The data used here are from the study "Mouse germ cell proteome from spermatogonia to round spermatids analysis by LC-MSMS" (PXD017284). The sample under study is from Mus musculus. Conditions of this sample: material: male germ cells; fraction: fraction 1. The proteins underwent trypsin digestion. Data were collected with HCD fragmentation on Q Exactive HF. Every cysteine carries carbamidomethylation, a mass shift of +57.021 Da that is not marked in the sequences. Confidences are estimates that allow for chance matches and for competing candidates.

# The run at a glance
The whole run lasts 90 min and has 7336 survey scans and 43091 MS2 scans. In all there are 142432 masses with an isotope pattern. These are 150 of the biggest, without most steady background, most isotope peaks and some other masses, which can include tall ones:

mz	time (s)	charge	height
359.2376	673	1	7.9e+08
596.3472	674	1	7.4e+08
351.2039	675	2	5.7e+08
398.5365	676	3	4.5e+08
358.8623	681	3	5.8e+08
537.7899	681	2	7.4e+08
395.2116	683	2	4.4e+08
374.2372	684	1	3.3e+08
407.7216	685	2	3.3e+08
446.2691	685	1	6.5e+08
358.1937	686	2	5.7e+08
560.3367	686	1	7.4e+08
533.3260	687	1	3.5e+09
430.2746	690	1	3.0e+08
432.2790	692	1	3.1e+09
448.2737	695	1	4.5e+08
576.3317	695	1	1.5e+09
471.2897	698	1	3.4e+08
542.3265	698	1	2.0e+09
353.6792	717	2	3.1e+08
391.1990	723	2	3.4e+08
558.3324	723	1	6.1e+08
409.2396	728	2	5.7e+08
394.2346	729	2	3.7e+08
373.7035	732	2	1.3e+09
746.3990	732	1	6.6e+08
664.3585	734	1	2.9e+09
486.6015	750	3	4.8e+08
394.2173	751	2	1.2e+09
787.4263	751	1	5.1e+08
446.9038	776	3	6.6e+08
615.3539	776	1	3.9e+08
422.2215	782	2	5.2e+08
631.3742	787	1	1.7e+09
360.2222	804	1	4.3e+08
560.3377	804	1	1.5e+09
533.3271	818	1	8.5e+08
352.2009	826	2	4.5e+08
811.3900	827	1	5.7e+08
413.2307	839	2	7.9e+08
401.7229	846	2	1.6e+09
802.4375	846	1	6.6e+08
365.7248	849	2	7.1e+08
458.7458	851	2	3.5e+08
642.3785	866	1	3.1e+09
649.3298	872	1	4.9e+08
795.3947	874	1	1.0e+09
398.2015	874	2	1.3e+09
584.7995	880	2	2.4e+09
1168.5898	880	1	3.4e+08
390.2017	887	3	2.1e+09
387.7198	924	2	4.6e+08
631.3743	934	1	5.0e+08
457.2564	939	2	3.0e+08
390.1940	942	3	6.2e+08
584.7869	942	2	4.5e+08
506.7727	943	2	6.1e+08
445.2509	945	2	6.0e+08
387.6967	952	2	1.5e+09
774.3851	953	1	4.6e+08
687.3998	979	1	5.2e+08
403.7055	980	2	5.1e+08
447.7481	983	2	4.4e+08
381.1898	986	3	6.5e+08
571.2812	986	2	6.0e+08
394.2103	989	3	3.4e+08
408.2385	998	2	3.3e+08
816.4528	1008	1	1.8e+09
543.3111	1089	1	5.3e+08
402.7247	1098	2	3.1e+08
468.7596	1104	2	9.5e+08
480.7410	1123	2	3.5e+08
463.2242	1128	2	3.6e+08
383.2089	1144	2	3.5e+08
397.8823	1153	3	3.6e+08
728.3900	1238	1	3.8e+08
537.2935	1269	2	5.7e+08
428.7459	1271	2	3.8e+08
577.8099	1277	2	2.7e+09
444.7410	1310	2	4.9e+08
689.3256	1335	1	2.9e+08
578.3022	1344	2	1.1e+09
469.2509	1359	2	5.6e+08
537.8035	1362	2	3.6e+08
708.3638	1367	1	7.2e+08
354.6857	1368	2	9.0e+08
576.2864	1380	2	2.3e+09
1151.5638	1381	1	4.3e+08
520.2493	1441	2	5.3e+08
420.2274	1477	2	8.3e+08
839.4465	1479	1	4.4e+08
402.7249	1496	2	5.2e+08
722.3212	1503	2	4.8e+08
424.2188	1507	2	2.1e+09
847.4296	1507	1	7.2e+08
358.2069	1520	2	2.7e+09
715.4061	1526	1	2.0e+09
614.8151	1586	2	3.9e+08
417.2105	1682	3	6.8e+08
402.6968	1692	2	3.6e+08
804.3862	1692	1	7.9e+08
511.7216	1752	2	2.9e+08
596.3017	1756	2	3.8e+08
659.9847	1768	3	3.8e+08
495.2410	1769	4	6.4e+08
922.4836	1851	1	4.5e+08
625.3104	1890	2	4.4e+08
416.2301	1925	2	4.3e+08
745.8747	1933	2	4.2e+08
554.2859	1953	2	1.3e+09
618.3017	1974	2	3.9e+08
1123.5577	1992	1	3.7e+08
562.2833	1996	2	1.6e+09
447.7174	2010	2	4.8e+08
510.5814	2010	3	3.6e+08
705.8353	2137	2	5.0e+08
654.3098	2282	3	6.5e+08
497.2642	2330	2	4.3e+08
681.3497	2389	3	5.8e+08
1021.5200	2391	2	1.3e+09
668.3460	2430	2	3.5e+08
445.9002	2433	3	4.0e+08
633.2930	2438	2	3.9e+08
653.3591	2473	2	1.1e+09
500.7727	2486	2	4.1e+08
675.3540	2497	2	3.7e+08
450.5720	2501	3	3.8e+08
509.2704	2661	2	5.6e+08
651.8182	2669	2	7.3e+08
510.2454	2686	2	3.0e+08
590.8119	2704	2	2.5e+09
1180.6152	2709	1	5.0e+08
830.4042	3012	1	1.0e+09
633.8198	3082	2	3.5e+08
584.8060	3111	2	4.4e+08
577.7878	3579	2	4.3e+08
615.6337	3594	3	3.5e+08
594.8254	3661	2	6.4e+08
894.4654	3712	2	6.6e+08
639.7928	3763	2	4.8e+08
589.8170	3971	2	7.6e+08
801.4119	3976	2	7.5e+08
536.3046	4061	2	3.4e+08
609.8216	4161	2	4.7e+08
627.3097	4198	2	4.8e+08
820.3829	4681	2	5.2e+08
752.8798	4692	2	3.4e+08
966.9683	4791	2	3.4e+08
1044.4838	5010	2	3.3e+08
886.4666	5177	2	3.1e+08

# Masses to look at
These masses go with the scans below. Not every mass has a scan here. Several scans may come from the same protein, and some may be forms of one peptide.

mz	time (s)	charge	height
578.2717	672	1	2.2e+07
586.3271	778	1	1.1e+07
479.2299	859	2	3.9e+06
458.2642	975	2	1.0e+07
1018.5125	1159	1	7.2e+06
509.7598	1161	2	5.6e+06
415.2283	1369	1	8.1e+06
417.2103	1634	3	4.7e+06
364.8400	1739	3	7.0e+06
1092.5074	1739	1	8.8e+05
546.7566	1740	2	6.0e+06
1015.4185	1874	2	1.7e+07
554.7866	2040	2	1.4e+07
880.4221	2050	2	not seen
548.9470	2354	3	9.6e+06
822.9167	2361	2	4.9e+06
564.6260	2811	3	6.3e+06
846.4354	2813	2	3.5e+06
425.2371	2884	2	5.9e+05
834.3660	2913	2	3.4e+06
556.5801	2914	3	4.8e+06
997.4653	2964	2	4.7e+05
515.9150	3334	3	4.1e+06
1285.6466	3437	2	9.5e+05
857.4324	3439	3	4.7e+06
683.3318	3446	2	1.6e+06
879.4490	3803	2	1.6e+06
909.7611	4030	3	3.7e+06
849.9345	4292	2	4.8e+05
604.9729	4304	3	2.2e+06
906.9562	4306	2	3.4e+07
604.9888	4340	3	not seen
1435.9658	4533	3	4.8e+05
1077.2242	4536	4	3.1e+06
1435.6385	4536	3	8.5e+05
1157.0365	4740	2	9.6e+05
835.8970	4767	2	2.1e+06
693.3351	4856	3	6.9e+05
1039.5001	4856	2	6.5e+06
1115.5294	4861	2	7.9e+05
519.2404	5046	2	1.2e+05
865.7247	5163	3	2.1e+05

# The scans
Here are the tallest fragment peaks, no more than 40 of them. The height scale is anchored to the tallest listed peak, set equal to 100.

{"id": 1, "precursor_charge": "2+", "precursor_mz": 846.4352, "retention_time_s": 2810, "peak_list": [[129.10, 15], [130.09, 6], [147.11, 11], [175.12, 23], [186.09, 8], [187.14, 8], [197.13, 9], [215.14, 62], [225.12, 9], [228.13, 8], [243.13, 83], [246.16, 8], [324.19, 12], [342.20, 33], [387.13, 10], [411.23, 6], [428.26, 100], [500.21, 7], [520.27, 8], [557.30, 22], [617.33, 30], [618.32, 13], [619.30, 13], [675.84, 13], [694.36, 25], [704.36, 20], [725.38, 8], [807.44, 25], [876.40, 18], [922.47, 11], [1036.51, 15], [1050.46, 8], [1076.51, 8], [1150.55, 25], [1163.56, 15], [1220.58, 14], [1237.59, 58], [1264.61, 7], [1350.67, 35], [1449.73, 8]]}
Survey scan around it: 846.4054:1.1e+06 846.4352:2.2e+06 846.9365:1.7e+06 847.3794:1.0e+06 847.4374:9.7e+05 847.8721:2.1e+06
Matches:
1. ELVLSNNDLHEPGVR (almost certain, 99%)
Annotation: 428.26 [y4] | 243.13 [b2] | 215.14 [a2] | 1237.59 [y11] | 1350.67 [y12] | 342.20 [b3] | 694.36 [y6] | 807.44 [y7] | 1150.55 [y10] | 175.12 [y1] | 557.30 [y5] | 1036.51 [y9] | 675.84 [y12(2+)] | 619.30 [y11(2+)] | 324.19 [b3-H2O] | 922.47 [y8] | 225.12 [b2-H2O] | 1449.73 [y13] | 725.38 [y13(2+)] | 1264.61 [b11] | 411.23 [y4-NH3]

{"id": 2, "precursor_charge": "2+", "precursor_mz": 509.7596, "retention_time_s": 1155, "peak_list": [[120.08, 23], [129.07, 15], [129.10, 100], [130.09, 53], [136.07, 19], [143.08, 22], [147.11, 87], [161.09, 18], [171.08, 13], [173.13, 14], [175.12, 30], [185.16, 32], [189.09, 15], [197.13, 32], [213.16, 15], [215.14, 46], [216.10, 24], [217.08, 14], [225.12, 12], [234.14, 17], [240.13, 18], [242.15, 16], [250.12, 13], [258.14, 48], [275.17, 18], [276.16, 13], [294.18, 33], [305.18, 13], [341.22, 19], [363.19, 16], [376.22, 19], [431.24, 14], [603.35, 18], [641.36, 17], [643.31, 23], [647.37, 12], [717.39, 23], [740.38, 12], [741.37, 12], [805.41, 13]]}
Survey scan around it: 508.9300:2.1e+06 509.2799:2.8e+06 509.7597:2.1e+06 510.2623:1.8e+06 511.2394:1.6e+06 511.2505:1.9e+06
Matches:
1. [Acetyl]-ASTNTNLQK (almost certain, 99%)
Annotation: 129.10 [y1-H2O] | 147.11 [y1] | 130.09 [y1-NH3] | 258.14 [y2-NH3] | 717.39 [y6] | 603.35 [y5] | 275.17 [y2]

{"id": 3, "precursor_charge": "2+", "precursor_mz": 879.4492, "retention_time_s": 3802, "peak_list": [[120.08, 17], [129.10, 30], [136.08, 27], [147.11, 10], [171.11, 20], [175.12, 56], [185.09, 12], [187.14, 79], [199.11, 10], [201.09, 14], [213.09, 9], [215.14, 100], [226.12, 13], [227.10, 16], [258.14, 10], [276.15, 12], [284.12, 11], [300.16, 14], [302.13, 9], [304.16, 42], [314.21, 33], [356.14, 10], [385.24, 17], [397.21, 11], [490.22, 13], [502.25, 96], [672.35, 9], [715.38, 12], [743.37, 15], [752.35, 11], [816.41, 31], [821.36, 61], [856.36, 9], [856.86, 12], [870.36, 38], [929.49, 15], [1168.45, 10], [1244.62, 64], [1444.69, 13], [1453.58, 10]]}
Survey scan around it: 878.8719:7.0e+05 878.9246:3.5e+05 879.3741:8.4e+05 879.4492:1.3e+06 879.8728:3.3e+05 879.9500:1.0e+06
Matches:
1. TLVAEPSMLGSGIPEEK (almost certain, 99%)
Annotation: 215.14 [b2] | 502.25 [y4] | 187.14 [a2] | 1244.62 [y12] | 314.21 [b3] | 816.41 [y8] | 129.10 [y1-H2O] | 171.11 [int. VA] | 385.24 [b4] | 227.10 [int. EP] | 929.49 [y9] | 300.16 [int. VAE] | 201.09 [int. AE] | 1444.69 [y14] | 276.15 [y2] | 185.09 [int. PS] | 397.21 [int. VAEP] | 147.11 [y1] | 258.14 [y2-H2O] | 356.14 [int. PEE] | 199.11 [int. EP-CO] | 672.35 [y6]

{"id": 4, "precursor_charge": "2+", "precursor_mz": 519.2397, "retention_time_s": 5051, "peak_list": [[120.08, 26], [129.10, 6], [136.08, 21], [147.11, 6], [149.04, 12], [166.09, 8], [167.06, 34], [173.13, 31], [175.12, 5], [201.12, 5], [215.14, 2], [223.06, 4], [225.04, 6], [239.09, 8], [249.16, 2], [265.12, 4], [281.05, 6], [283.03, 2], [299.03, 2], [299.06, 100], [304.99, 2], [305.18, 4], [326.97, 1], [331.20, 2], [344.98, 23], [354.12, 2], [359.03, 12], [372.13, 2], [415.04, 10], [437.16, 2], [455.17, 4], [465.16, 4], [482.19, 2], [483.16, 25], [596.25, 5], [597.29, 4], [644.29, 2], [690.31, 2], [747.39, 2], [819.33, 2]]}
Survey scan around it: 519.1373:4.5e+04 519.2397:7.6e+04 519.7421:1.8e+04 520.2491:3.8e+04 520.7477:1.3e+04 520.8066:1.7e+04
Matches: no reliable match

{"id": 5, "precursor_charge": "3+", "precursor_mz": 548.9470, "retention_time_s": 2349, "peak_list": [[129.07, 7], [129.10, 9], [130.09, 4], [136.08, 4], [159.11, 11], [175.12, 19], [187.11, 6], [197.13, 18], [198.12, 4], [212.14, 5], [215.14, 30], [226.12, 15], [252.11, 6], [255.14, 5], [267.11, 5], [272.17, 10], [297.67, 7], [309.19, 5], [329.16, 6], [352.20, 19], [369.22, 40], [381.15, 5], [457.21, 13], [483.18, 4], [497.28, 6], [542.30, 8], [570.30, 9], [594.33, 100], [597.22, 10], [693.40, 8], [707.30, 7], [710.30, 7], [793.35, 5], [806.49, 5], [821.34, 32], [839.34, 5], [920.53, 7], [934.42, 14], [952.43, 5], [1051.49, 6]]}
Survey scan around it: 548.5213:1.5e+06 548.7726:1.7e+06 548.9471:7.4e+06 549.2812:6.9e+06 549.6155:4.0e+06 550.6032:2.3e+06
Matches:
1. EISEEHNLVPQPPR (almost certain, 99%)
Annotation: 594.33 [y5] | 369.22 [y3] | 821.34 [b7-H2O] | 215.14 [a2] | 175.12 [y1] | 352.20 [y3-NH3] | 197.13 [int. VP] | 226.12 [int. PQ] | 934.42 [b8-H2O] | 272.17 [y2] | 693.40 [y6] | 920.53 [y8] | 707.30 [b6-H2O] | 297.67 [y5(2+)] | 497.28 [y4] | 252.11 [int. HN] | 1051.49 [b9] | 267.11 [int. EH] | 381.15 [int. EHN] | 806.49 [y7] | 839.34 [b7] | 952.43 [b8] | 255.14 [y2-NH3] | 198.12 [int. PQ-CO] | 483.18 [int. SEEH]

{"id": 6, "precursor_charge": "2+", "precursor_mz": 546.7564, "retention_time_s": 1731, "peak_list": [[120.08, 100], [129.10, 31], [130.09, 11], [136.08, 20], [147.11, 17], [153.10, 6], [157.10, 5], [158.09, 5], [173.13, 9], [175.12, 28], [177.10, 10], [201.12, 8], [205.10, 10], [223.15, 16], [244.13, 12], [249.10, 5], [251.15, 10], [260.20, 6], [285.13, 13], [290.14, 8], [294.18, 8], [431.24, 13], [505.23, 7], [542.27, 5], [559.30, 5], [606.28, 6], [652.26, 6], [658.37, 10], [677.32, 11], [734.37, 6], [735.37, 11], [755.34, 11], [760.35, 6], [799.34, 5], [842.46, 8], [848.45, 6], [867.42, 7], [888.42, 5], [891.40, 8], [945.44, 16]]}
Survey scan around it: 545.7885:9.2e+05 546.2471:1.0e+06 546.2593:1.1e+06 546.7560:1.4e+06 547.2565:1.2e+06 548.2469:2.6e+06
Matches:
1. FGN[Deamidated]DVQHFK (highly likely, 95%)
Annotation: 120.08 [F immonium] | 129.10 [y1-H2O] | 147.11 [y1] | 945.44 [y8] | 431.24 [y3] | 285.13 [int. HF] | 130.09 [y1-NH3] | 205.10 [b2] | 177.10 [a2] | 658.37 [y5] | 294.18 [y2] | 542.27 [y4-NH3] | 888.42 [y7] | 799.34 [b7] | 559.30 [y4]

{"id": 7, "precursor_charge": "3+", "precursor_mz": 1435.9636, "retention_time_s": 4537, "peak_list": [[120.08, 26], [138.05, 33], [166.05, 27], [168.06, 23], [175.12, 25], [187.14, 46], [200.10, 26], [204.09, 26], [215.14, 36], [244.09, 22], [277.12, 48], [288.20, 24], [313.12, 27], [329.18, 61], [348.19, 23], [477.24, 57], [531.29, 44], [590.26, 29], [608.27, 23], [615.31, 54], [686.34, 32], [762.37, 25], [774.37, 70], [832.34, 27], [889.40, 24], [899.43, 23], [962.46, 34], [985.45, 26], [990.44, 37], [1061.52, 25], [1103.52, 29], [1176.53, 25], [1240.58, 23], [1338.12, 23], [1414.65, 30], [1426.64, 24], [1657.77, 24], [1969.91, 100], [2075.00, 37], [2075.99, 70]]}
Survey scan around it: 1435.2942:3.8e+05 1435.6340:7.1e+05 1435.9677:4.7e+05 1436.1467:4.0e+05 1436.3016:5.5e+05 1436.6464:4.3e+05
Matches:
1. TLNMENEPDNEEVDEATRPN[Deamidated]GDYDTELQALHEMVQQK isolated at M+2 (about even, 45%)
2. TLNMENEPDN[Deamidated]EEVDEATRPNGDYDTELQALHEMVQQK isolated at M+2 (less likely, 10%)
3. other (about even, 45%)
Annotation (first sequence): 329.18 [b3] | 187.14 [a2] | 215.14 [b2] | 832.34 [b7] | 762.37 [y6] | 899.43 [y7]

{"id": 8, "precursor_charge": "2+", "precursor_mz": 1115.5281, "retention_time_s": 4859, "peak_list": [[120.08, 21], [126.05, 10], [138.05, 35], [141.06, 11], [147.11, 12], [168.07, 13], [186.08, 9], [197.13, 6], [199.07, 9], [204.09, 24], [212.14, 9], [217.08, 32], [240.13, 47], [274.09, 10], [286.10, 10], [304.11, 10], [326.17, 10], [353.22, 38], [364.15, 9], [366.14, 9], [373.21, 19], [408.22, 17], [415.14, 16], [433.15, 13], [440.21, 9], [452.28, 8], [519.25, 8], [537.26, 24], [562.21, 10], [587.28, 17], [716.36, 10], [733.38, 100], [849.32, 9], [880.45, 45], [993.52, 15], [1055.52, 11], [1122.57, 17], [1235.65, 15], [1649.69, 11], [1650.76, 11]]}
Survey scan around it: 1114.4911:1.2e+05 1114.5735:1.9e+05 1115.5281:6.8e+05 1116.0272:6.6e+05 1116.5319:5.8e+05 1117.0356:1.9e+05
Matches:
1. TDSEFTDAQLEIFPVENFK (almost certain, 99%)
Annotation: 733.38 [y6] | 880.45 [y7] | 217.08 [b2] | 537.26 [y4] | 120.08 [F immonium] | 408.22 [y3] | 1122.57 [y9] | 587.28 [int. PVENF] | 415.14 [b4-H2O] | 993.52 [y8] | 1235.65 [y10] | 433.15 [b4] | 147.11 [y1] | 716.36 [y6-NH3] | 326.17 [int. PVE] | 286.10 [b3-H2O] | 562.21 [b5-H2O] | 304.11 [b3] | 199.07 [b2-H2O] | 364.15 [int. SEF] | 440.21 [int. PVEN] | 849.32 [b8-H2O] | 519.25 [y4-H2O] | 197.13 [int. PV]

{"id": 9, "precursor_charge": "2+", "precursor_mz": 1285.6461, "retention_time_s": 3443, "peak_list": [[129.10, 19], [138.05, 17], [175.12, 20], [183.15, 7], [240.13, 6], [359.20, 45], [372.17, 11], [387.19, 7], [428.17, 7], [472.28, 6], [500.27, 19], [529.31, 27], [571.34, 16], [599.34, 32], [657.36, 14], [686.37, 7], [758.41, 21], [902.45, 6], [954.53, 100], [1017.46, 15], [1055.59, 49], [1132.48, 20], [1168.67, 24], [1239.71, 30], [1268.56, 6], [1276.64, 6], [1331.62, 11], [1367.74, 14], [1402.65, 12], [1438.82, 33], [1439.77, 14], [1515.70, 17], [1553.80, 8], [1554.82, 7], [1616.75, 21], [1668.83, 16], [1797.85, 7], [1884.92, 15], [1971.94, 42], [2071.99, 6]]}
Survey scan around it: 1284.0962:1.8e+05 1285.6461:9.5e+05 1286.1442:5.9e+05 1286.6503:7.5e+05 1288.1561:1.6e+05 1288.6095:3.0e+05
Matches:
1. KEELVSSEDDAQALTPVTQGLPSR (almost certain, 99%)
Annotation: 954.53 [y9] | 1055.59 [y10] | 359.20 [y3] | 1971.94 [y19] | 1438.82 [y14] | 599.34 [b5] | 1239.71 [y12] | 529.31 [y5] | 1168.67 [y11] | 1616.75 [b15] | 758.41 [y7] | 1132.48 [b10] | 175.12 [y1] | 500.27 [b4] | 1515.70 [b14] | 571.34 [a5] | 1668.83 [y16] | 1017.46 [b9] | 1884.92 [y18] | 1367.74 [y13] | 657.36 [y6] | 1402.65 [b13] | 372.17 [int. EEL] | 1331.62 [b12] | 1553.80 [y15] | 686.37 [b6] | 387.19 [b3] | 1276.64 [prec-H2O(2+)] | 902.45 [b8] | 240.13 [b2-H2O] | 472.28 [y4]

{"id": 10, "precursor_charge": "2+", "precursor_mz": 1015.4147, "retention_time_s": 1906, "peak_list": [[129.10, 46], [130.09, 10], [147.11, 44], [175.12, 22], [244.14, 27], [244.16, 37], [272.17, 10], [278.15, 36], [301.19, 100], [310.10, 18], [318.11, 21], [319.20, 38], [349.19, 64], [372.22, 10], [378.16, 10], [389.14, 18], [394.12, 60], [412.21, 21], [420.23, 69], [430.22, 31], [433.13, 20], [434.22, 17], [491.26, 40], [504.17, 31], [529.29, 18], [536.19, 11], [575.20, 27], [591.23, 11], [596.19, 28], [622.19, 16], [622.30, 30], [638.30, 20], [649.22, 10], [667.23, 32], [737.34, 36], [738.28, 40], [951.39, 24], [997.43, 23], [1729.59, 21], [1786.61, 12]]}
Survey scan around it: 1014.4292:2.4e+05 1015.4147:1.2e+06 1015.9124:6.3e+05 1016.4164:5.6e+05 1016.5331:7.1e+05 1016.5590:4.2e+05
Matches: not identified

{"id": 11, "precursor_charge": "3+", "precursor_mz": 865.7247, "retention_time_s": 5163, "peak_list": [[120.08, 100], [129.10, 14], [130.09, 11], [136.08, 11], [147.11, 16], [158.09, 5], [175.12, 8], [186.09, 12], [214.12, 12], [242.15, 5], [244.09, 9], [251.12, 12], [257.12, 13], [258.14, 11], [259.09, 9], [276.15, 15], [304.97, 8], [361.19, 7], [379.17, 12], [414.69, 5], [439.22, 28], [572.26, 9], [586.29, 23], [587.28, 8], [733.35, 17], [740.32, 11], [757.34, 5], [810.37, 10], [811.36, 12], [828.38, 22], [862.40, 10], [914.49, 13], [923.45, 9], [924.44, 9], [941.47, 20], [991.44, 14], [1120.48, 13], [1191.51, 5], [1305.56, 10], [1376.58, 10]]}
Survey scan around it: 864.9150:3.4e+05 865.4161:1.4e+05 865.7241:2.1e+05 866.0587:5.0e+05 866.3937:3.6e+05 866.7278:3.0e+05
Matches:
1. QDSLQQGALMFANAEEEFFYEK (almost certain, 99%)
Annotation: 120.08 [F immonium] | 439.22 [y3] | 586.29 [y4] | 828.38 [b8] | 941.47 [b9] | 733.35 [y5] | 147.11 [y1] | 276.15 [y2] | 129.10 [y1-H2O] | 991.44 [y7] | 1120.48 [y8] | 257.12 [int. QQ] | 186.09 [int. QG] | 740.32 [b7-NH3] | 136.08 [Y immonium] | 130.09 [y1-NH3] | 258.14 [y2-H2O] | 810.37 [b8-H2O] | 1305.56 [y10] | 862.40 [y6] | 244.09 [b2] | 259.09 [int. EE] | 572.26 [b5] | 924.44 [b9-NH3] | 923.45 [b9-H2O] | 158.09 [int. QG-CO] | 242.15 [int. LQ] | 1191.51 [y9] | 757.34 [b7]

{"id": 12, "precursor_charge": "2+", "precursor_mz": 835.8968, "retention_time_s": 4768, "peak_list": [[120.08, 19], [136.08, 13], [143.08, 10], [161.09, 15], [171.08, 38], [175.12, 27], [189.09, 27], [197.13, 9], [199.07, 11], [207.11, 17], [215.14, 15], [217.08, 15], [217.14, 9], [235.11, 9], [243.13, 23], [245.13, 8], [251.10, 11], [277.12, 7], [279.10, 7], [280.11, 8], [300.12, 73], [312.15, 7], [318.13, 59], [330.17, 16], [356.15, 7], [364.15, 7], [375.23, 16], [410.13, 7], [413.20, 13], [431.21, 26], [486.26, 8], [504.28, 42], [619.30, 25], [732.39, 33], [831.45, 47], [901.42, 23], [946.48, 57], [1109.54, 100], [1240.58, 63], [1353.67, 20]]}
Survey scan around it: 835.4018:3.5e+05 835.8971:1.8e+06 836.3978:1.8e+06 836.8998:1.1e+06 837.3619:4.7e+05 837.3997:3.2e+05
Matches:
1. TSELMYDVLDESLR (almost certain, 99%)
Annotation: 1109.54 [y9] | 300.12 [b3-H2O] | 1240.58 [y10] | 318.13 [b3] | 946.48 [y8] | 831.45 [y7] | 504.28 [y4] | 171.08 [b2-H2O] | 732.39 [y6] | 175.12 [y1] | 189.09 [b2] | 431.21 [b4] | 619.30 [y5] | 243.13 [int. EL] | 1353.67 [y11] | 375.23 [y3] | 330.17 [int. SEL] | 215.14 [int. EL-CO] | 161.09 [a2] | 217.08 [int. SE] | 136.08 [Y immonium] | 413.20 [b4-H2O] | 199.07 [int. SE-H2O] | 251.10 [int. YD-CO] | 217.14 [int. LM-CO] | 245.13 [int. LM] | 279.10 [int. YD] | 410.13 [int. MYD] | 312.15 [int. SEL-H2O]

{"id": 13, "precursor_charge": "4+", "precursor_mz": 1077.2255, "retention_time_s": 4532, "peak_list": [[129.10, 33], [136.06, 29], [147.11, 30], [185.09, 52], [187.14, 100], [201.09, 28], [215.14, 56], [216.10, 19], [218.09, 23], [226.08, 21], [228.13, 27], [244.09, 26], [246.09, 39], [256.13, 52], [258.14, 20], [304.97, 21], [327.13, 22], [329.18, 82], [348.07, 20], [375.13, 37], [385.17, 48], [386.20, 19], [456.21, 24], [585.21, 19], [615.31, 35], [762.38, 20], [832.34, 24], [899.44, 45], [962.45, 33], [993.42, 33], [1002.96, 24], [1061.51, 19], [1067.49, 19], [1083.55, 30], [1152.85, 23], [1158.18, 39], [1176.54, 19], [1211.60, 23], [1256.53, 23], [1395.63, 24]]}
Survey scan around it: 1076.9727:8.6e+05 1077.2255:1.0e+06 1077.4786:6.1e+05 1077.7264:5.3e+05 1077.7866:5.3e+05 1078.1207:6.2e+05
Matches:
1. TLNMENEPDNEEVDEATRPN[Deamidated]GDYDTELQALHEMVQQK isolated at M+2 (more likely than not, 70%)
2. TLNMENEPDN[Deamidated]EEVDEATRPNGDYDTELQALHEMVQQK isolated at M+2 (less likely, 10%)
3. TLNMENEPDNEEVDEATRPNGDYDTELQALHEMVQQK isolated at M+3 (less likely, 5%)
Either deamidation, or the instrument picked a heavier isotope.
Annotation (first sequence): 187.14 [a2] | 329.18 [b3] | 215.14 [b2] | 899.44 [y7] | 1158.18 [y30(3+)] | 246.09 [int. NM] | 375.13 [int. NME] | 129.10 [y1-H2O] | 147.11 [y1] | 1083.55 [y9] | 201.09 [int. EA] | 228.13 [int. LN] | 244.09 [int. EN] | 1002.96 [y17(2+)] | 832.34 [b7] | 1211.60 [y10] | 218.09 [int. NM-CO] | 327.13 [int. PDN] | 226.08 [int. EN-H2O] | 762.38 [y6] | 258.14 [y2-NH3] | 386.20 [y3-NH3] | 216.10 [int. EN-CO] | 585.21 [int. PDNEE]

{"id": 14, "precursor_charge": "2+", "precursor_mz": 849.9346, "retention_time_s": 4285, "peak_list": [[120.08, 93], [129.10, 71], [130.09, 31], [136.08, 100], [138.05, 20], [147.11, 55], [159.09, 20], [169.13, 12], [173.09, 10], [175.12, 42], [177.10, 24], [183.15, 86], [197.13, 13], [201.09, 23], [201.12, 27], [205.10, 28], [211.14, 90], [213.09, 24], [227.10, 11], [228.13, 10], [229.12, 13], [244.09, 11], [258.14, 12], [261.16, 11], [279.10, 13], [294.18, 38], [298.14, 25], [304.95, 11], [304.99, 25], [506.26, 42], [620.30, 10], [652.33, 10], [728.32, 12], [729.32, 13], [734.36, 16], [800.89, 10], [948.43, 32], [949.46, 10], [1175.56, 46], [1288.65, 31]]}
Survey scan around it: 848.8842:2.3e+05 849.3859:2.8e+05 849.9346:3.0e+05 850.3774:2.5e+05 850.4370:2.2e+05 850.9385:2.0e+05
Matches:
1. AEPLINLDVNNPDFK (almost certain, 99%)
Annotation: 120.08 [F immonium] | 129.10 [y1-H2O] | 147.11 [y1] | 1175.56 [y10] | 506.26 [y4] | 294.18 [y2] | 948.43 [y8] | 1288.65 [y11] | 130.09 [y1-NH3] | 298.14 [b3] | 201.09 [b2] | 734.36 [y6] | 173.09 [a2] | 620.30 [y5]

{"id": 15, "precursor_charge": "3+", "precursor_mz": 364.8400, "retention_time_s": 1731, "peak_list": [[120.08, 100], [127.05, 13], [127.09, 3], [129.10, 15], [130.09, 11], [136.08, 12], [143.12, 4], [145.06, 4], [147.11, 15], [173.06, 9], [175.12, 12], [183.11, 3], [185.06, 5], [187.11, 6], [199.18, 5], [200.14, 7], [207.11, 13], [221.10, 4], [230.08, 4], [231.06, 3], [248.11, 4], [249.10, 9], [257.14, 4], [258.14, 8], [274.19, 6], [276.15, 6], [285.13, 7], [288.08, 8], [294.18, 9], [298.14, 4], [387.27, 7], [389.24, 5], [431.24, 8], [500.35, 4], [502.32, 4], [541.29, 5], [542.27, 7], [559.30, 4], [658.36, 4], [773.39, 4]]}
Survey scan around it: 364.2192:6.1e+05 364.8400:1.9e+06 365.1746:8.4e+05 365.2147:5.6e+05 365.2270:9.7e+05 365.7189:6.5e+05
Same neutral mass as scan 6, at another charge and at about the same time. Recurring here: scan 6's y1, y2, y3, y4 and y5.
Matches:
1. FGN[Deamidated]DVQHFK (highly likely, 95%)
Annotation: 120.08 [F immonium] | 129.10 [y1-H2O] | 147.11 [y1] | 130.09 [y1-NH3] | 173.06 [int. GN[Deamidated]] | 294.18 [y2] | 288.08 [int. GN[Deamidated]D] | 431.24 [y3] | 285.13 [int. HF] | 542.27 [y4-NH3] | 541.29 [y4-H2O] | 145.06 [int. GN[Deamidated]-CO] | 559.30 [y4] | 257.14 [int. HF-CO] | 773.39 [y6] | 658.36 [y5] | 231.06 [int. N[Deamidated]D]

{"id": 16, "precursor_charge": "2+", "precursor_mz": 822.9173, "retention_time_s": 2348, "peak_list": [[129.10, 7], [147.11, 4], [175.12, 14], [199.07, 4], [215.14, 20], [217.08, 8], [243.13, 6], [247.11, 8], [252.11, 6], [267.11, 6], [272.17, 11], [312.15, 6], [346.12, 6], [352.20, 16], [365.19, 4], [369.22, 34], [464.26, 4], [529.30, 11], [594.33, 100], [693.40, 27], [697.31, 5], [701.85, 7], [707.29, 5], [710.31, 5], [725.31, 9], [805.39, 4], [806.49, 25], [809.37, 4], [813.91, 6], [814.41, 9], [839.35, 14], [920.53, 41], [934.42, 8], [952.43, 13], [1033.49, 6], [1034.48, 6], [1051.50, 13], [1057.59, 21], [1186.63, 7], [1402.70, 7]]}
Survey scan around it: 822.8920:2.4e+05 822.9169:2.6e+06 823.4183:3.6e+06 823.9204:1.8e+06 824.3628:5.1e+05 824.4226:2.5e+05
Same neutral mass as scan 5, in a different charge state and at about the same time. Recurring here: scan 5's b9, y1, y2, y3, y5, y6, y7 and y8.
Matches:
1. EISEEHNLVPQPPR (almost certain, 99%)
Annotation: 594.33 [y5] | 920.53 [y8] | 369.22 [y3] | 693.40 [y6] | 806.49 [y7] | 1057.59 [y9] | 215.14 [a2] | 352.20 [y3-NH3] | 839.35 [b7] | 175.12 [y1] | 952.43 [b8] | 1051.50 [b9] | 272.17 [y2] | 529.30 [y9(2+)] | 725.31 [b6] | 814.41 [prec-NH3(2+)] | 934.42 [b8-H2O] | 217.08 [int. SE] | 1402.70 [y12] | 1186.63 [y10] | 701.85 [y12(2+)] | 252.11 [int. HN] | 243.13 [b2] | 1033.49 [b9-H2O] | 1034.48 [b9-NH3] | 267.11 [int. EH] | 312.15 [b3-H2O] | 813.91 [prec-H2O(2+)] | 346.12 [int. SEE] | 707.29 [b6-H2O] | 697.31 [a6] | 199.07 [int. SE-H2O] | 464.26 [int. HNLV] | 365.19 [int. HNL]

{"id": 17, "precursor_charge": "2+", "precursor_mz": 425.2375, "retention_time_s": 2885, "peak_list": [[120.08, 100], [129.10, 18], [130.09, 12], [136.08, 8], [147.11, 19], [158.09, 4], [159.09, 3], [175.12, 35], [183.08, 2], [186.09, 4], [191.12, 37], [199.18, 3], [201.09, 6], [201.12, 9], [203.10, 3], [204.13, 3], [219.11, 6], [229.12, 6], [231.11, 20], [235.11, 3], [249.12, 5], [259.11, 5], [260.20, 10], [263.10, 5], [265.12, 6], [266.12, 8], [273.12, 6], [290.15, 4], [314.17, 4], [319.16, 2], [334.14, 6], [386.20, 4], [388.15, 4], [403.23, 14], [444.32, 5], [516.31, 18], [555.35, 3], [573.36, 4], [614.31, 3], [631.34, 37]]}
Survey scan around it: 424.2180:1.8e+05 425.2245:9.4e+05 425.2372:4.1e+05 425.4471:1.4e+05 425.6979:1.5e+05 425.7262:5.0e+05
Matches:
1. EFEALIK (highly likely, 95%)
Annotation: 120.08 [F immonium] | 147.11 [y1] | 129.10 [y1-H2O] | 130.09 [y1-NH3] | 260.20 [y2] | 249.12 [a2] | 259.11 [b2-H2O] | 444.32 [y4] | 388.15 [b3-H2O] | 314.17 [int. EAL] | 573.36 [y5] | 555.35 [y5-H2O]
Looks chimeric with: AFDIIDR (2+, m/z 425.22): 175.12 [y1] | 219.11 [b2] | 290.15 [y2] | 334.14 [b3] | 403.23 [y3] | 516.31 [y4] | 631.34 [y5]

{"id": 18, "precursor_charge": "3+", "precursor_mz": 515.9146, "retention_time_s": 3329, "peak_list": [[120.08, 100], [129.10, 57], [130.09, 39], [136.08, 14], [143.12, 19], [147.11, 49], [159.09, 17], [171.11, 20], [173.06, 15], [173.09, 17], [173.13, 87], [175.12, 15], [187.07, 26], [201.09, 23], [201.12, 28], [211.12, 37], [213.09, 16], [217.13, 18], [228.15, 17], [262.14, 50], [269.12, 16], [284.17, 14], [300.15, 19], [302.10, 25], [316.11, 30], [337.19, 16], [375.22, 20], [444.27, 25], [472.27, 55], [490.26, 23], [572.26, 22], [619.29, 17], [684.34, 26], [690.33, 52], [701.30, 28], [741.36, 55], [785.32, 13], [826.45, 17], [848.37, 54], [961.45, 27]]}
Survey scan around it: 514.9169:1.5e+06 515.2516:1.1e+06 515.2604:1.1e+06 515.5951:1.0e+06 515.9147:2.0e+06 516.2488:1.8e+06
Matches:
1. LGDGELLFECAGHK (almost certain, 99%)
Annotation: 120.08 [F immonium] | 129.10 [y1-H2O] | 848.37 [y7] | 147.11 [y1] | 130.09 [y1-NH3] | 701.30 [y6] | 961.45 [y8] | 302.10 [int. DGE] | 572.26 [y5] | 171.11 [b2] | 300.15 [int. GEL] | 143.12 [a2] | 284.17 [y2]

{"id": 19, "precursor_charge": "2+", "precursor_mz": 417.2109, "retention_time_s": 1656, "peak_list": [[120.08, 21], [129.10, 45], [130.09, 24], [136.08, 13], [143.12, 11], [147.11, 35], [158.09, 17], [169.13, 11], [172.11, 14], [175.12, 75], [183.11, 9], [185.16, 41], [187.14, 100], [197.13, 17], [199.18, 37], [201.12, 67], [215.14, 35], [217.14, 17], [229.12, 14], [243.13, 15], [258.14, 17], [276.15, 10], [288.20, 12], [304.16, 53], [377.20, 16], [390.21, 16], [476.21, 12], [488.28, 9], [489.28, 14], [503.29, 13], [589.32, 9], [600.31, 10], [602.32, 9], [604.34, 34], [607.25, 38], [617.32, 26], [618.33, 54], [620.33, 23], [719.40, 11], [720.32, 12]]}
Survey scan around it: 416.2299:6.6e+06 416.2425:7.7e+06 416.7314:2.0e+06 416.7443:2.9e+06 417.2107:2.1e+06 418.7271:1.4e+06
Matches:
1. LLMGDER (highly likely, 90%)
Annotation: 175.12 [y1] | 304.16 [y2] | 607.25 [y5] | 199.18 [a2] | 158.09 [y1-NH3] | 476.21 [y4]

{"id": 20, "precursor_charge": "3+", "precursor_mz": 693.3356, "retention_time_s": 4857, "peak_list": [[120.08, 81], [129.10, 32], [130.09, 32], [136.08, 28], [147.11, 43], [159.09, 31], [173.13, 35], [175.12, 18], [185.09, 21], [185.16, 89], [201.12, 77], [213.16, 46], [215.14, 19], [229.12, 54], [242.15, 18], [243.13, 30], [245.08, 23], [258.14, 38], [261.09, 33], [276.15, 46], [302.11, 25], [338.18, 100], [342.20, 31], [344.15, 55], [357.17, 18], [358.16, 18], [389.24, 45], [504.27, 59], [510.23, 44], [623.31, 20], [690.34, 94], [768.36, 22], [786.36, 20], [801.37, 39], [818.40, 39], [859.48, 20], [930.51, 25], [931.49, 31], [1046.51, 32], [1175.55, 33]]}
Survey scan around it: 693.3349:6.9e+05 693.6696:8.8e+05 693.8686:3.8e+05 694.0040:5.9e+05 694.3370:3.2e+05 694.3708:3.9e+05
Matches:
1. VLEMETTVEDLQWDIEK (almost certain, 99%)
Annotation: 690.34 [y5] | 185.16 [a2] | 201.12 [int. TV] | 504.27 [y4] | 344.15 [int. VED] | 229.12 [int. VE] | 213.16 [b2] | 276.15 [y2] | 389.24 [y3] | 147.11 [y1] | 818.40 [y6] | 801.37 [y6-NH3] | 258.14 [y2-H2O] | 173.13 [int. TV-CO] | 1175.55 [y9] | 261.09 [int. EM] | 129.10 [y1-H2O] | 130.09 [y1-NH3] | 1046.51 [y8] | 342.20 [b3] | 931.49 [y7] | 159.09 [W immonium] | 243.13 [int. LE] | 302.11 [int. WD] | 245.08 [int. ED] | 786.36 [b7-H2O] | 215.14 [int. LE-CO] | 357.17 [int. DLQ] | 242.15 [int. LQ] | 358.16 [int. EDL]

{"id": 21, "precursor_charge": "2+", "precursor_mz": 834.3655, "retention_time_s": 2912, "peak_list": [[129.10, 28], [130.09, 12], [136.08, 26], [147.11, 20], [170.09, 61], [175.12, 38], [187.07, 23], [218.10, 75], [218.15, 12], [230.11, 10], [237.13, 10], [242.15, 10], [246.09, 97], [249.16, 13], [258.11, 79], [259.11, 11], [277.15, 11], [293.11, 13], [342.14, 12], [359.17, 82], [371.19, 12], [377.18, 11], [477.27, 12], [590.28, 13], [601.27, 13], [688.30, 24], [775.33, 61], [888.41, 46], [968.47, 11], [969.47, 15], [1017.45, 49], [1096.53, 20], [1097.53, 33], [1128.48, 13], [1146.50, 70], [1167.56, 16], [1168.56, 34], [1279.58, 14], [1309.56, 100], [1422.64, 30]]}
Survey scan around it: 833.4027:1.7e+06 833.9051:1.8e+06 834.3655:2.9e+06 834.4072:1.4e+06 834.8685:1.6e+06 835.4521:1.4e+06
Matches:
1. NMLYEELSSSHSDR (almost certain, 99%)
Annotation: 1309.56 [y11] | 246.09 [b2] | 359.17 [b3] | 218.10 [a2] | 1146.50 [y10] | 775.33 [y7] | 1017.45 [y9] | 888.41 [y8] | 175.12 [y1] | 1422.64 [y12] | 136.08 [Y immonium] | 688.30 [y6] | 249.16 [int. LY-CO] | 293.11 [int. YE] | 1128.48 [y10-H2O] | 601.27 [y5] | 342.14 [b3-NH3] | 377.18 [y3] | 277.15 [int. LY]
Looks chimeric with: ADALQAGASQFETSAAK (2+, m/z 833.40): 147.11 [y1] | 187.07 [b2] | 218.15 [y2] | 258.11 [b3] | 371.19 [b4] | 477.27 [y5] | 968.47 [y9] | 1096.53 [y11] | 1167.56 [y12]

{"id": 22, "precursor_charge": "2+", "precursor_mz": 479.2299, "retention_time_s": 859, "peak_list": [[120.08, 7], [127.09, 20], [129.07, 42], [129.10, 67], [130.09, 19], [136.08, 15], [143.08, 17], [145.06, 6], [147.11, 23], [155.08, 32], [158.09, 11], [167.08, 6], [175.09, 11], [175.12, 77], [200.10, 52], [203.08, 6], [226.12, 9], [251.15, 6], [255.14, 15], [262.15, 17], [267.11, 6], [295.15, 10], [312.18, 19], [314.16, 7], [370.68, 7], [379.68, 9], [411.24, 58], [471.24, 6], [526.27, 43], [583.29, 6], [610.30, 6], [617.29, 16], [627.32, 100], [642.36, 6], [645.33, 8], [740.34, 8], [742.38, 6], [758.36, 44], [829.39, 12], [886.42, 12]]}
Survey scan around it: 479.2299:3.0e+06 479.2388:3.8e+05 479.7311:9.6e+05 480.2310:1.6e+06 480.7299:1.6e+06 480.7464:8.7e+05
Matches:
1. AGAMTDVHR (almost certain, 99%)
Annotation: 627.32 [y5] | 175.12 [y1] | 411.24 [y3] | 200.10 [b3] | 758.36 [y6] | 526.27 [y4] | 129.07 [b2] | 312.18 [y2] | 829.39 [y7] | 886.42 [y8] | 158.09 [y1-NH3] | 295.15 [y2-NH3] | 379.68 [y6(2+)] | 740.34 [y6-H2O] | 370.68 [y6-H2O(2+)] | 314.16 [y5(2+)] | 203.08 [int. AM] | 610.30 [y5-NH3]

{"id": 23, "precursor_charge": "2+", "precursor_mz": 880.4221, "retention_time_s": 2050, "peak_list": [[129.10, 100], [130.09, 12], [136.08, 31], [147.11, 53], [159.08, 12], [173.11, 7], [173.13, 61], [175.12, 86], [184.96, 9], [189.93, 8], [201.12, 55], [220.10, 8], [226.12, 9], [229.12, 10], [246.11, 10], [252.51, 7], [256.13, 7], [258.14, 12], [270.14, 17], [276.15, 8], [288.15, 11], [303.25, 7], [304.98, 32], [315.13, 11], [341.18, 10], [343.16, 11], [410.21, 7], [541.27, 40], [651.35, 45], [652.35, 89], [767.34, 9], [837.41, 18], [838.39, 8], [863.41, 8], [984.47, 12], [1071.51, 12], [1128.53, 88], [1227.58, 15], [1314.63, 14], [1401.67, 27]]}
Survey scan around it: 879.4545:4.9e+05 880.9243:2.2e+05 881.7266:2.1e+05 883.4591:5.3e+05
Matches:
1. SISASSVGSSLQDHQEK (almost certain, 99%)
Annotation: 129.10 [y1-H2O] | 1128.53 [y10] | 173.13 [a2] | 201.12 [b2] | 147.11 [y1] | 541.27 [y4] | 1401.67 [y13] | 270.14 [b3-H2O] | 1227.58 [y11] | 1314.63 [y12] | 984.47 [y8] | 159.08 [int. SA] | 1071.51 [y9] | 258.14 [y2-H2O] | 130.09 [y1-NH3] | 288.15 [b3] | 246.11 [int. SAS] | 341.18 [b4-H2O] | 767.34 [y6-NH3] | 863.41 [b10] | 276.15 [y2]

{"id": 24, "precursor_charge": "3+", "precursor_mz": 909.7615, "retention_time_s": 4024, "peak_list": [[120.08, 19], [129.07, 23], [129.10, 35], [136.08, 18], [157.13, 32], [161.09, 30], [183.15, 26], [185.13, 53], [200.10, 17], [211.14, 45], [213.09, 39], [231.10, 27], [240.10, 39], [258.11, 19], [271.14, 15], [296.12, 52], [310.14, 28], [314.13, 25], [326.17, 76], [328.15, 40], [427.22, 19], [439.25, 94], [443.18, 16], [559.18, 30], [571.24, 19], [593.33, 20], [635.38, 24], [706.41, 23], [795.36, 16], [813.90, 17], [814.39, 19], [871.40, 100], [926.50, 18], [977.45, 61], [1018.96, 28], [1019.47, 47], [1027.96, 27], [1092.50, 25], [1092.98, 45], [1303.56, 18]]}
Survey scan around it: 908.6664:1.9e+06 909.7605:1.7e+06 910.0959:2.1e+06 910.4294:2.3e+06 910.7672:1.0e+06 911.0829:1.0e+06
Matches: no peptide assigned

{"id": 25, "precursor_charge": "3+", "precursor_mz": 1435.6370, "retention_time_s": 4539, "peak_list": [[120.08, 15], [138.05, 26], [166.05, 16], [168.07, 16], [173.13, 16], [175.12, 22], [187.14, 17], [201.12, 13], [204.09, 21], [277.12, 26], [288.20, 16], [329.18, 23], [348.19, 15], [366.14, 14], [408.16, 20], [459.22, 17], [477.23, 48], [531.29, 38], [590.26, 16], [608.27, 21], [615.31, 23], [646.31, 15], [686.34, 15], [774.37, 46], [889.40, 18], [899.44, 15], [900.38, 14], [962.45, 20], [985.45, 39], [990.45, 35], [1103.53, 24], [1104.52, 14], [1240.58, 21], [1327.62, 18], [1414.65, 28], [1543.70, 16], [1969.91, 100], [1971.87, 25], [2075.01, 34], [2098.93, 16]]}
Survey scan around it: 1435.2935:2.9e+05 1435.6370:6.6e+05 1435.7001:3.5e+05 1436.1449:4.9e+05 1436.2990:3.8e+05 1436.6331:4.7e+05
Matches:
1. TLNMENEPDNEEVDEATRPNGDYDTELQALHEMVQQK isolated at M+2 (about even, 55%)
2. other (about even, 45%)
Annotation: 329.18 [b3] | 187.14 [a2] | 899.44 [y7]

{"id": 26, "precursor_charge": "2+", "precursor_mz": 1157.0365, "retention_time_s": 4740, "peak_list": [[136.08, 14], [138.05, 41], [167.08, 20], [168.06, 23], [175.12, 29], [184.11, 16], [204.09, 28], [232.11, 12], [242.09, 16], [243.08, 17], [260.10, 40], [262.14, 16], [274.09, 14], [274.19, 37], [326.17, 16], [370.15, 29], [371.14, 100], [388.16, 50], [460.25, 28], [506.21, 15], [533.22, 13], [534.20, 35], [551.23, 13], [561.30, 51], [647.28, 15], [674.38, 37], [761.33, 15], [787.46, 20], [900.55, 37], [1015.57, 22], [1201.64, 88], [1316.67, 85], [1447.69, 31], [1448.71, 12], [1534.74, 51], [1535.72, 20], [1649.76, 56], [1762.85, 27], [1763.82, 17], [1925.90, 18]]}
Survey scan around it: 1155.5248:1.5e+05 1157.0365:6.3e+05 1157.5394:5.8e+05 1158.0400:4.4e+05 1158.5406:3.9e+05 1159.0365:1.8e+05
Matches:
1. QMQYLDSMN[Deamidated]GEDLLLTGEVR (almost certain, 99%)
Annotation: 371.14 [b3-NH3] | 1201.64 [y11] | 1316.67 [y12] | 1649.76 [y15] | 1534.74 [y14] | 561.30 [y5] | 388.16 [b3] | 260.10 [b2] | 274.19 [y2] | 674.38 [y6] | 900.55 [y8] | 534.20 [b4-NH3] | 175.12 [y1] | 370.15 [b3-H2O] | 460.25 [y4] | 1762.85 [y16] | 1015.57 [y9] | 787.46 [y7] | 1925.90 [y17] | 243.08 [b2-NH3] | 242.09 [b2-H2O] | 761.33 [b6-H2O] | 647.28 [b5-NH3] | 136.08 [Y immonium] | 551.23 [b4] | 533.22 [b4-H2O] | 232.11 [a2]

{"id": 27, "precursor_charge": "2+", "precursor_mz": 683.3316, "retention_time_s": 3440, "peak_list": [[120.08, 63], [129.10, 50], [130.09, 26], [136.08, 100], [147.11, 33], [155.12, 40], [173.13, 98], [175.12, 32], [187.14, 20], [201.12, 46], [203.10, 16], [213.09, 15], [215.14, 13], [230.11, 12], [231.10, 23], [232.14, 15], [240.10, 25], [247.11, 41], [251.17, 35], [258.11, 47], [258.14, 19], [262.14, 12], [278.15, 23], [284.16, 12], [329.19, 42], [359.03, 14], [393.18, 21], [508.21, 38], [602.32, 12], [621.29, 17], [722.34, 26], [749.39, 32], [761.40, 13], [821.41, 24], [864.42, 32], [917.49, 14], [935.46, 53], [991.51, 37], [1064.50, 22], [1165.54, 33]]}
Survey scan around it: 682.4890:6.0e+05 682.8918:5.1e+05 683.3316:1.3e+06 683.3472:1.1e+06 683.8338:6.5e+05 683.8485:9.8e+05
Matches:
1. SLTEADFQELGR (almost certain, 99%)
Annotation: 173.13 [a2] | 120.08 [F immonium] | 935.46 [y8] | 201.12 [b2] | 1165.54 [y10] | 175.12 [y1] | 864.42 [y7] | 749.39 [y6] | 1064.50 [y9] | 232.14 [y2] | 284.16 [b3-H2O] | 602.32 [y5]

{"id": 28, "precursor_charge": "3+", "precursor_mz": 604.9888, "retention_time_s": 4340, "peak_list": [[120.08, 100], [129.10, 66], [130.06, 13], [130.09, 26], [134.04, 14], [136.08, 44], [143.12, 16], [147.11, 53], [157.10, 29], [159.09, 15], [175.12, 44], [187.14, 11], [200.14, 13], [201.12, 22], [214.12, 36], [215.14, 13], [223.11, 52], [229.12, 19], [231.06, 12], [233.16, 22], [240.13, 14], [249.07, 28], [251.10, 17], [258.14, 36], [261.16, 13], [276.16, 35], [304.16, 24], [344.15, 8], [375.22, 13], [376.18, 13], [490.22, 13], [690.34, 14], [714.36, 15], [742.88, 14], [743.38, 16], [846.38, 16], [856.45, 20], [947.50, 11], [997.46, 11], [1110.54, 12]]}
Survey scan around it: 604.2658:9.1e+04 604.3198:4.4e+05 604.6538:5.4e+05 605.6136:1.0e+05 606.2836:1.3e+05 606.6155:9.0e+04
Matches:
1. VGGLGPEADRLEELVEK isolated at M+2 (almost certain, 99%)
Annotation: 129.10 [a2] | 147.11 [y1] | 258.14 [y2-H2O] | 214.12 [b3] | 276.16 [y2] | 157.10 [b2] | 130.09 [y1-NH3] | 856.45 [y16(2+)] | 743.38 [y13(2+) 13C] | 714.36 [y12(2+)] | 742.88 [y13(2+)] | 375.22 [y3]

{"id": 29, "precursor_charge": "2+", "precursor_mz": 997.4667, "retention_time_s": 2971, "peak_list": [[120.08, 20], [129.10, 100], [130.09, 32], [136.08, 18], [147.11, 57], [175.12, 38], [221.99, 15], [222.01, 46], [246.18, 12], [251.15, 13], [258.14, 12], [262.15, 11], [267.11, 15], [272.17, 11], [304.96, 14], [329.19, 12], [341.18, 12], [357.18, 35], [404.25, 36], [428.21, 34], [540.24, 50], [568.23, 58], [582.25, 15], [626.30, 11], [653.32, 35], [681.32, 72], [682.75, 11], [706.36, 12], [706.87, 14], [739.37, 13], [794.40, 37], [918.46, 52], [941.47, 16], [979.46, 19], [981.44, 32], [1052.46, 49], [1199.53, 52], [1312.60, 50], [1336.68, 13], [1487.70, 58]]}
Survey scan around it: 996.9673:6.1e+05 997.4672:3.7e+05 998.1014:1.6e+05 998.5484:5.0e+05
Matches:
1. VSDEHLLFATCSNDGTVK isolated at M+1 (highly likely, 90%)
Annotation: 129.10 [y1-H2O] | 681.32 [b6] | 568.23 [b5] | 147.11 [y1] | 1199.53 [y11] | 540.24 [a5] | 1312.60 [y12] | 1052.46 [y10] | 794.40 [b7] | 404.25 [y4] | 653.32 [a6] | 130.09 [y1-NH3] | 120.08 [F immonium] | 941.47 [b8] | 267.11 [int. EH] | 251.15 [int. HL] | 246.18 [y2] | 258.14 [int. GTV]

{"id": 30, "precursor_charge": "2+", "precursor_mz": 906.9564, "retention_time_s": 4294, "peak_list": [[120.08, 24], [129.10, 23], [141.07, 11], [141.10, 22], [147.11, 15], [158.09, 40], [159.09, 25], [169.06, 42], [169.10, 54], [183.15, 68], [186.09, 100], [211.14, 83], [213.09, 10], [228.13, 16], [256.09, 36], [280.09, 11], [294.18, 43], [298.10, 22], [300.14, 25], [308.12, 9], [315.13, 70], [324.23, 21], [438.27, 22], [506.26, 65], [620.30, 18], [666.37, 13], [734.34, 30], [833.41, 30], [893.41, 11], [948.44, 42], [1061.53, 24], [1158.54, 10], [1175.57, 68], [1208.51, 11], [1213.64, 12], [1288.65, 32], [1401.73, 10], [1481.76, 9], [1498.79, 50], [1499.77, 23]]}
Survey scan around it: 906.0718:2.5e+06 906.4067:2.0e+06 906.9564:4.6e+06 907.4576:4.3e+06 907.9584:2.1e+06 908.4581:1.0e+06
Against scan 14, the neutral mass is about 114.04 Da heavier. Shared peaks include that scan's y1, y2, y4, y5, y6, y8, y10 and y11. Shifted by that mass: scan 14's b2 to 315.13 (b3 here).
Matches:
1. NAEPLINLDVNNPDFK (almost certain, 99%)
Annotation: 186.09 [b2] | 211.14 [int. PL] | 315.13 [b3] | 183.15 [int. PL-CO] | 1175.57 [y10] | 506.26 [y4] | 1498.79 [y13] | 294.18 [y2] | 948.44 [y8] | 169.06 [b2-NH3] | 158.09 [a2] | 1288.65 [y11] | 833.41 [y7] | 734.34 [y6] | 1061.53 [y9] | 120.08 [F immonium] | 129.10 [y1-H2O] | 438.27 [int. PLIN] | 298.10 [b3-NH3] | 324.23 [int. PLI] | 620.30 [y5] | 228.13 [int. IN] | 147.11 [y1] | 666.37 [int. PLINLD] | 1401.73 [y12] | 1158.54 [y10-NH3] | 213.09 [int. PD] | 1481.76 [y13-NH3]

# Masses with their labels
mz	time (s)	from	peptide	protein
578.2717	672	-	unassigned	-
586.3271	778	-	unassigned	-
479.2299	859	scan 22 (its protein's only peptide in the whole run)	AGAMTDVHR	Nsmce1 (rests on one peptide)
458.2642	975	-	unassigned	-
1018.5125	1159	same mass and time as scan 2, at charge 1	[Acetyl]-ASTNTNLQK	Vps4b
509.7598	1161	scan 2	[Acetyl]-ASTNTNLQK	Vps4b
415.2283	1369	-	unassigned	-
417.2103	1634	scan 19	LLMGDER	Cir1
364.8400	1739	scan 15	FGN[Deamidated]DVQHFK	Grb2
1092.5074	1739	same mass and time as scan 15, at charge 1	FGN[Deamidated]DVQHFK	Grb2
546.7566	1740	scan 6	FGN[Deamidated]DVQHFK	Grb2
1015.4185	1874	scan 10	unassigned	-
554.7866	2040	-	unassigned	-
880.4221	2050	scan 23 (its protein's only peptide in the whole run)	SISASSVGSSLQDHQEK	Cep68 (rests on one peptide)
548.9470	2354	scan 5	EISEEHNLVPQPPR	Pold2
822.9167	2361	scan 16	EISEEHNLVPQPPR	Pold2
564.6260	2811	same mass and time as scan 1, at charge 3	ELVLSNNDLHEPGVR	Rnh1
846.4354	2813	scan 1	ELVLSNNDLHEPGVR	Rnh1
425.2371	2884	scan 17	EFEALIK	Cpd
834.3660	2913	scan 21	NMLYEELSSSHSDR	Cir1
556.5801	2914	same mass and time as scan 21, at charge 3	NMLYEELSSSHSDR	Cir1
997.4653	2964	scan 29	VSDEHLLFATCSNDGTVK isolated at M+1	Pik3r4
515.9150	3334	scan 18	LGDGELLFECAGHK	Aamp
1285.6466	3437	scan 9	KEELVSSEDDAQALTPVTQGLPSR	Rnf40
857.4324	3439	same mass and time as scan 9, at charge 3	KEELVSSEDDAQALTPVTQGLPSR	Rnf40
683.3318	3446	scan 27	SLTEADFQELGR	Vps4b
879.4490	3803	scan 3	TLVAEPSMLGSGIPEEK	Tubgcp6
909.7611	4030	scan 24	unassigned	-
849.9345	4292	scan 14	AEPLINLDVNNPDFK	RTRAF
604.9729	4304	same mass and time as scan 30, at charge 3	NAEPLINLDVNNPDFK	RTRAF
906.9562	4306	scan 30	NAEPLINLDVNNPDFK	RTRAF
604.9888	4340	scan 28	VGGLGPEADRLEELVEK isolated at M+2	Tubgcp6
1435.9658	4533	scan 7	TLNMENEPDNEEVDEATRPN[Deamidated]GDYDTELQALHEMVQQK isolated at M+2 (only a guess)	Pik3r4, if the peptide is right
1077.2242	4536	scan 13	TLNMENEPDNEEVDEATRPN[Deamidated]GDYDTELQALHEMVQQK isolated at M+2 (uncertain)	Pik3r4
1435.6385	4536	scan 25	TLNMENEPDNEEVDEATRPNGDYDTELQALHEMVQQK isolated at M+2 (uncertain)	Pik3r4, if the peptide is right
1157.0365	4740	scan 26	QMQYLDSMN[Deamidated]GEDLLLTGEVR	Uqcc1
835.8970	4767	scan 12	TSELMYDVLDESLR	Ap4e1
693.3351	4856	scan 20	VLEMETTVEDLQWDIEK	Rnf40
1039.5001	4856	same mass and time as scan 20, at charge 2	VLEMETTVEDLQWDIEK	Rnf40
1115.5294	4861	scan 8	TDSEFTDAQLEIFPVENFK	Ap4e1
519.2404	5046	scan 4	unassigned	-
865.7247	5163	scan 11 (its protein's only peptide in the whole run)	QDSLQQGALMFANAEEEFFYEK	Bccip (rests on one peptide)

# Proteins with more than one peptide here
- Scans 2 and 27: 2 peptides of Vacuolar protein sorting-associated protein 4B (Vps4b, P46467). These scans cover residues 2-10 and 320-331 of its 444 residues.
- Scans 3 and 28: 2 peptides of Gamma-tubulin complex component 6 (Tubgcp6, G5E8P0). These scans cover residues 79-95 and 1301-1317 of its 1769 residues.
- Scans 8 and 12: 2 peptides of AP-4 complex subunit epsilon-1 (Ap4e1, Q80V94). These scans cover residues 290-303 and 935-953 of its 1122 residues.
- Scans 9 and 20: 2 peptides of E3 ubiquitin-protein ligase BRE1B (Rnf40, Q3U319). These scans cover residues 272-288 and 579-602 of its 1001 residues.
- Scans 13 and 29: 2 peptides of Phosphoinositide 3-kinase regulatory subunit 4 (Pik3r4, Q8VD65). These scans cover residues 504-540 and 1001-1018 of its 1358 residues. Scans 7 and 25 may belong here too.
- Scans 14 and 30: 2 peptides of RNA transcription, translation and transport factor protein (RTRAF, Q9CQE8). These scans cover residues 116-131 of its 244 residues.
- Scans 19 and 21: 2 peptides of Corepressor interacting with RBPJ 1 (Cir1, Q9DA19). These scans cover residues 57-63 and 330-343 of its 450 residues.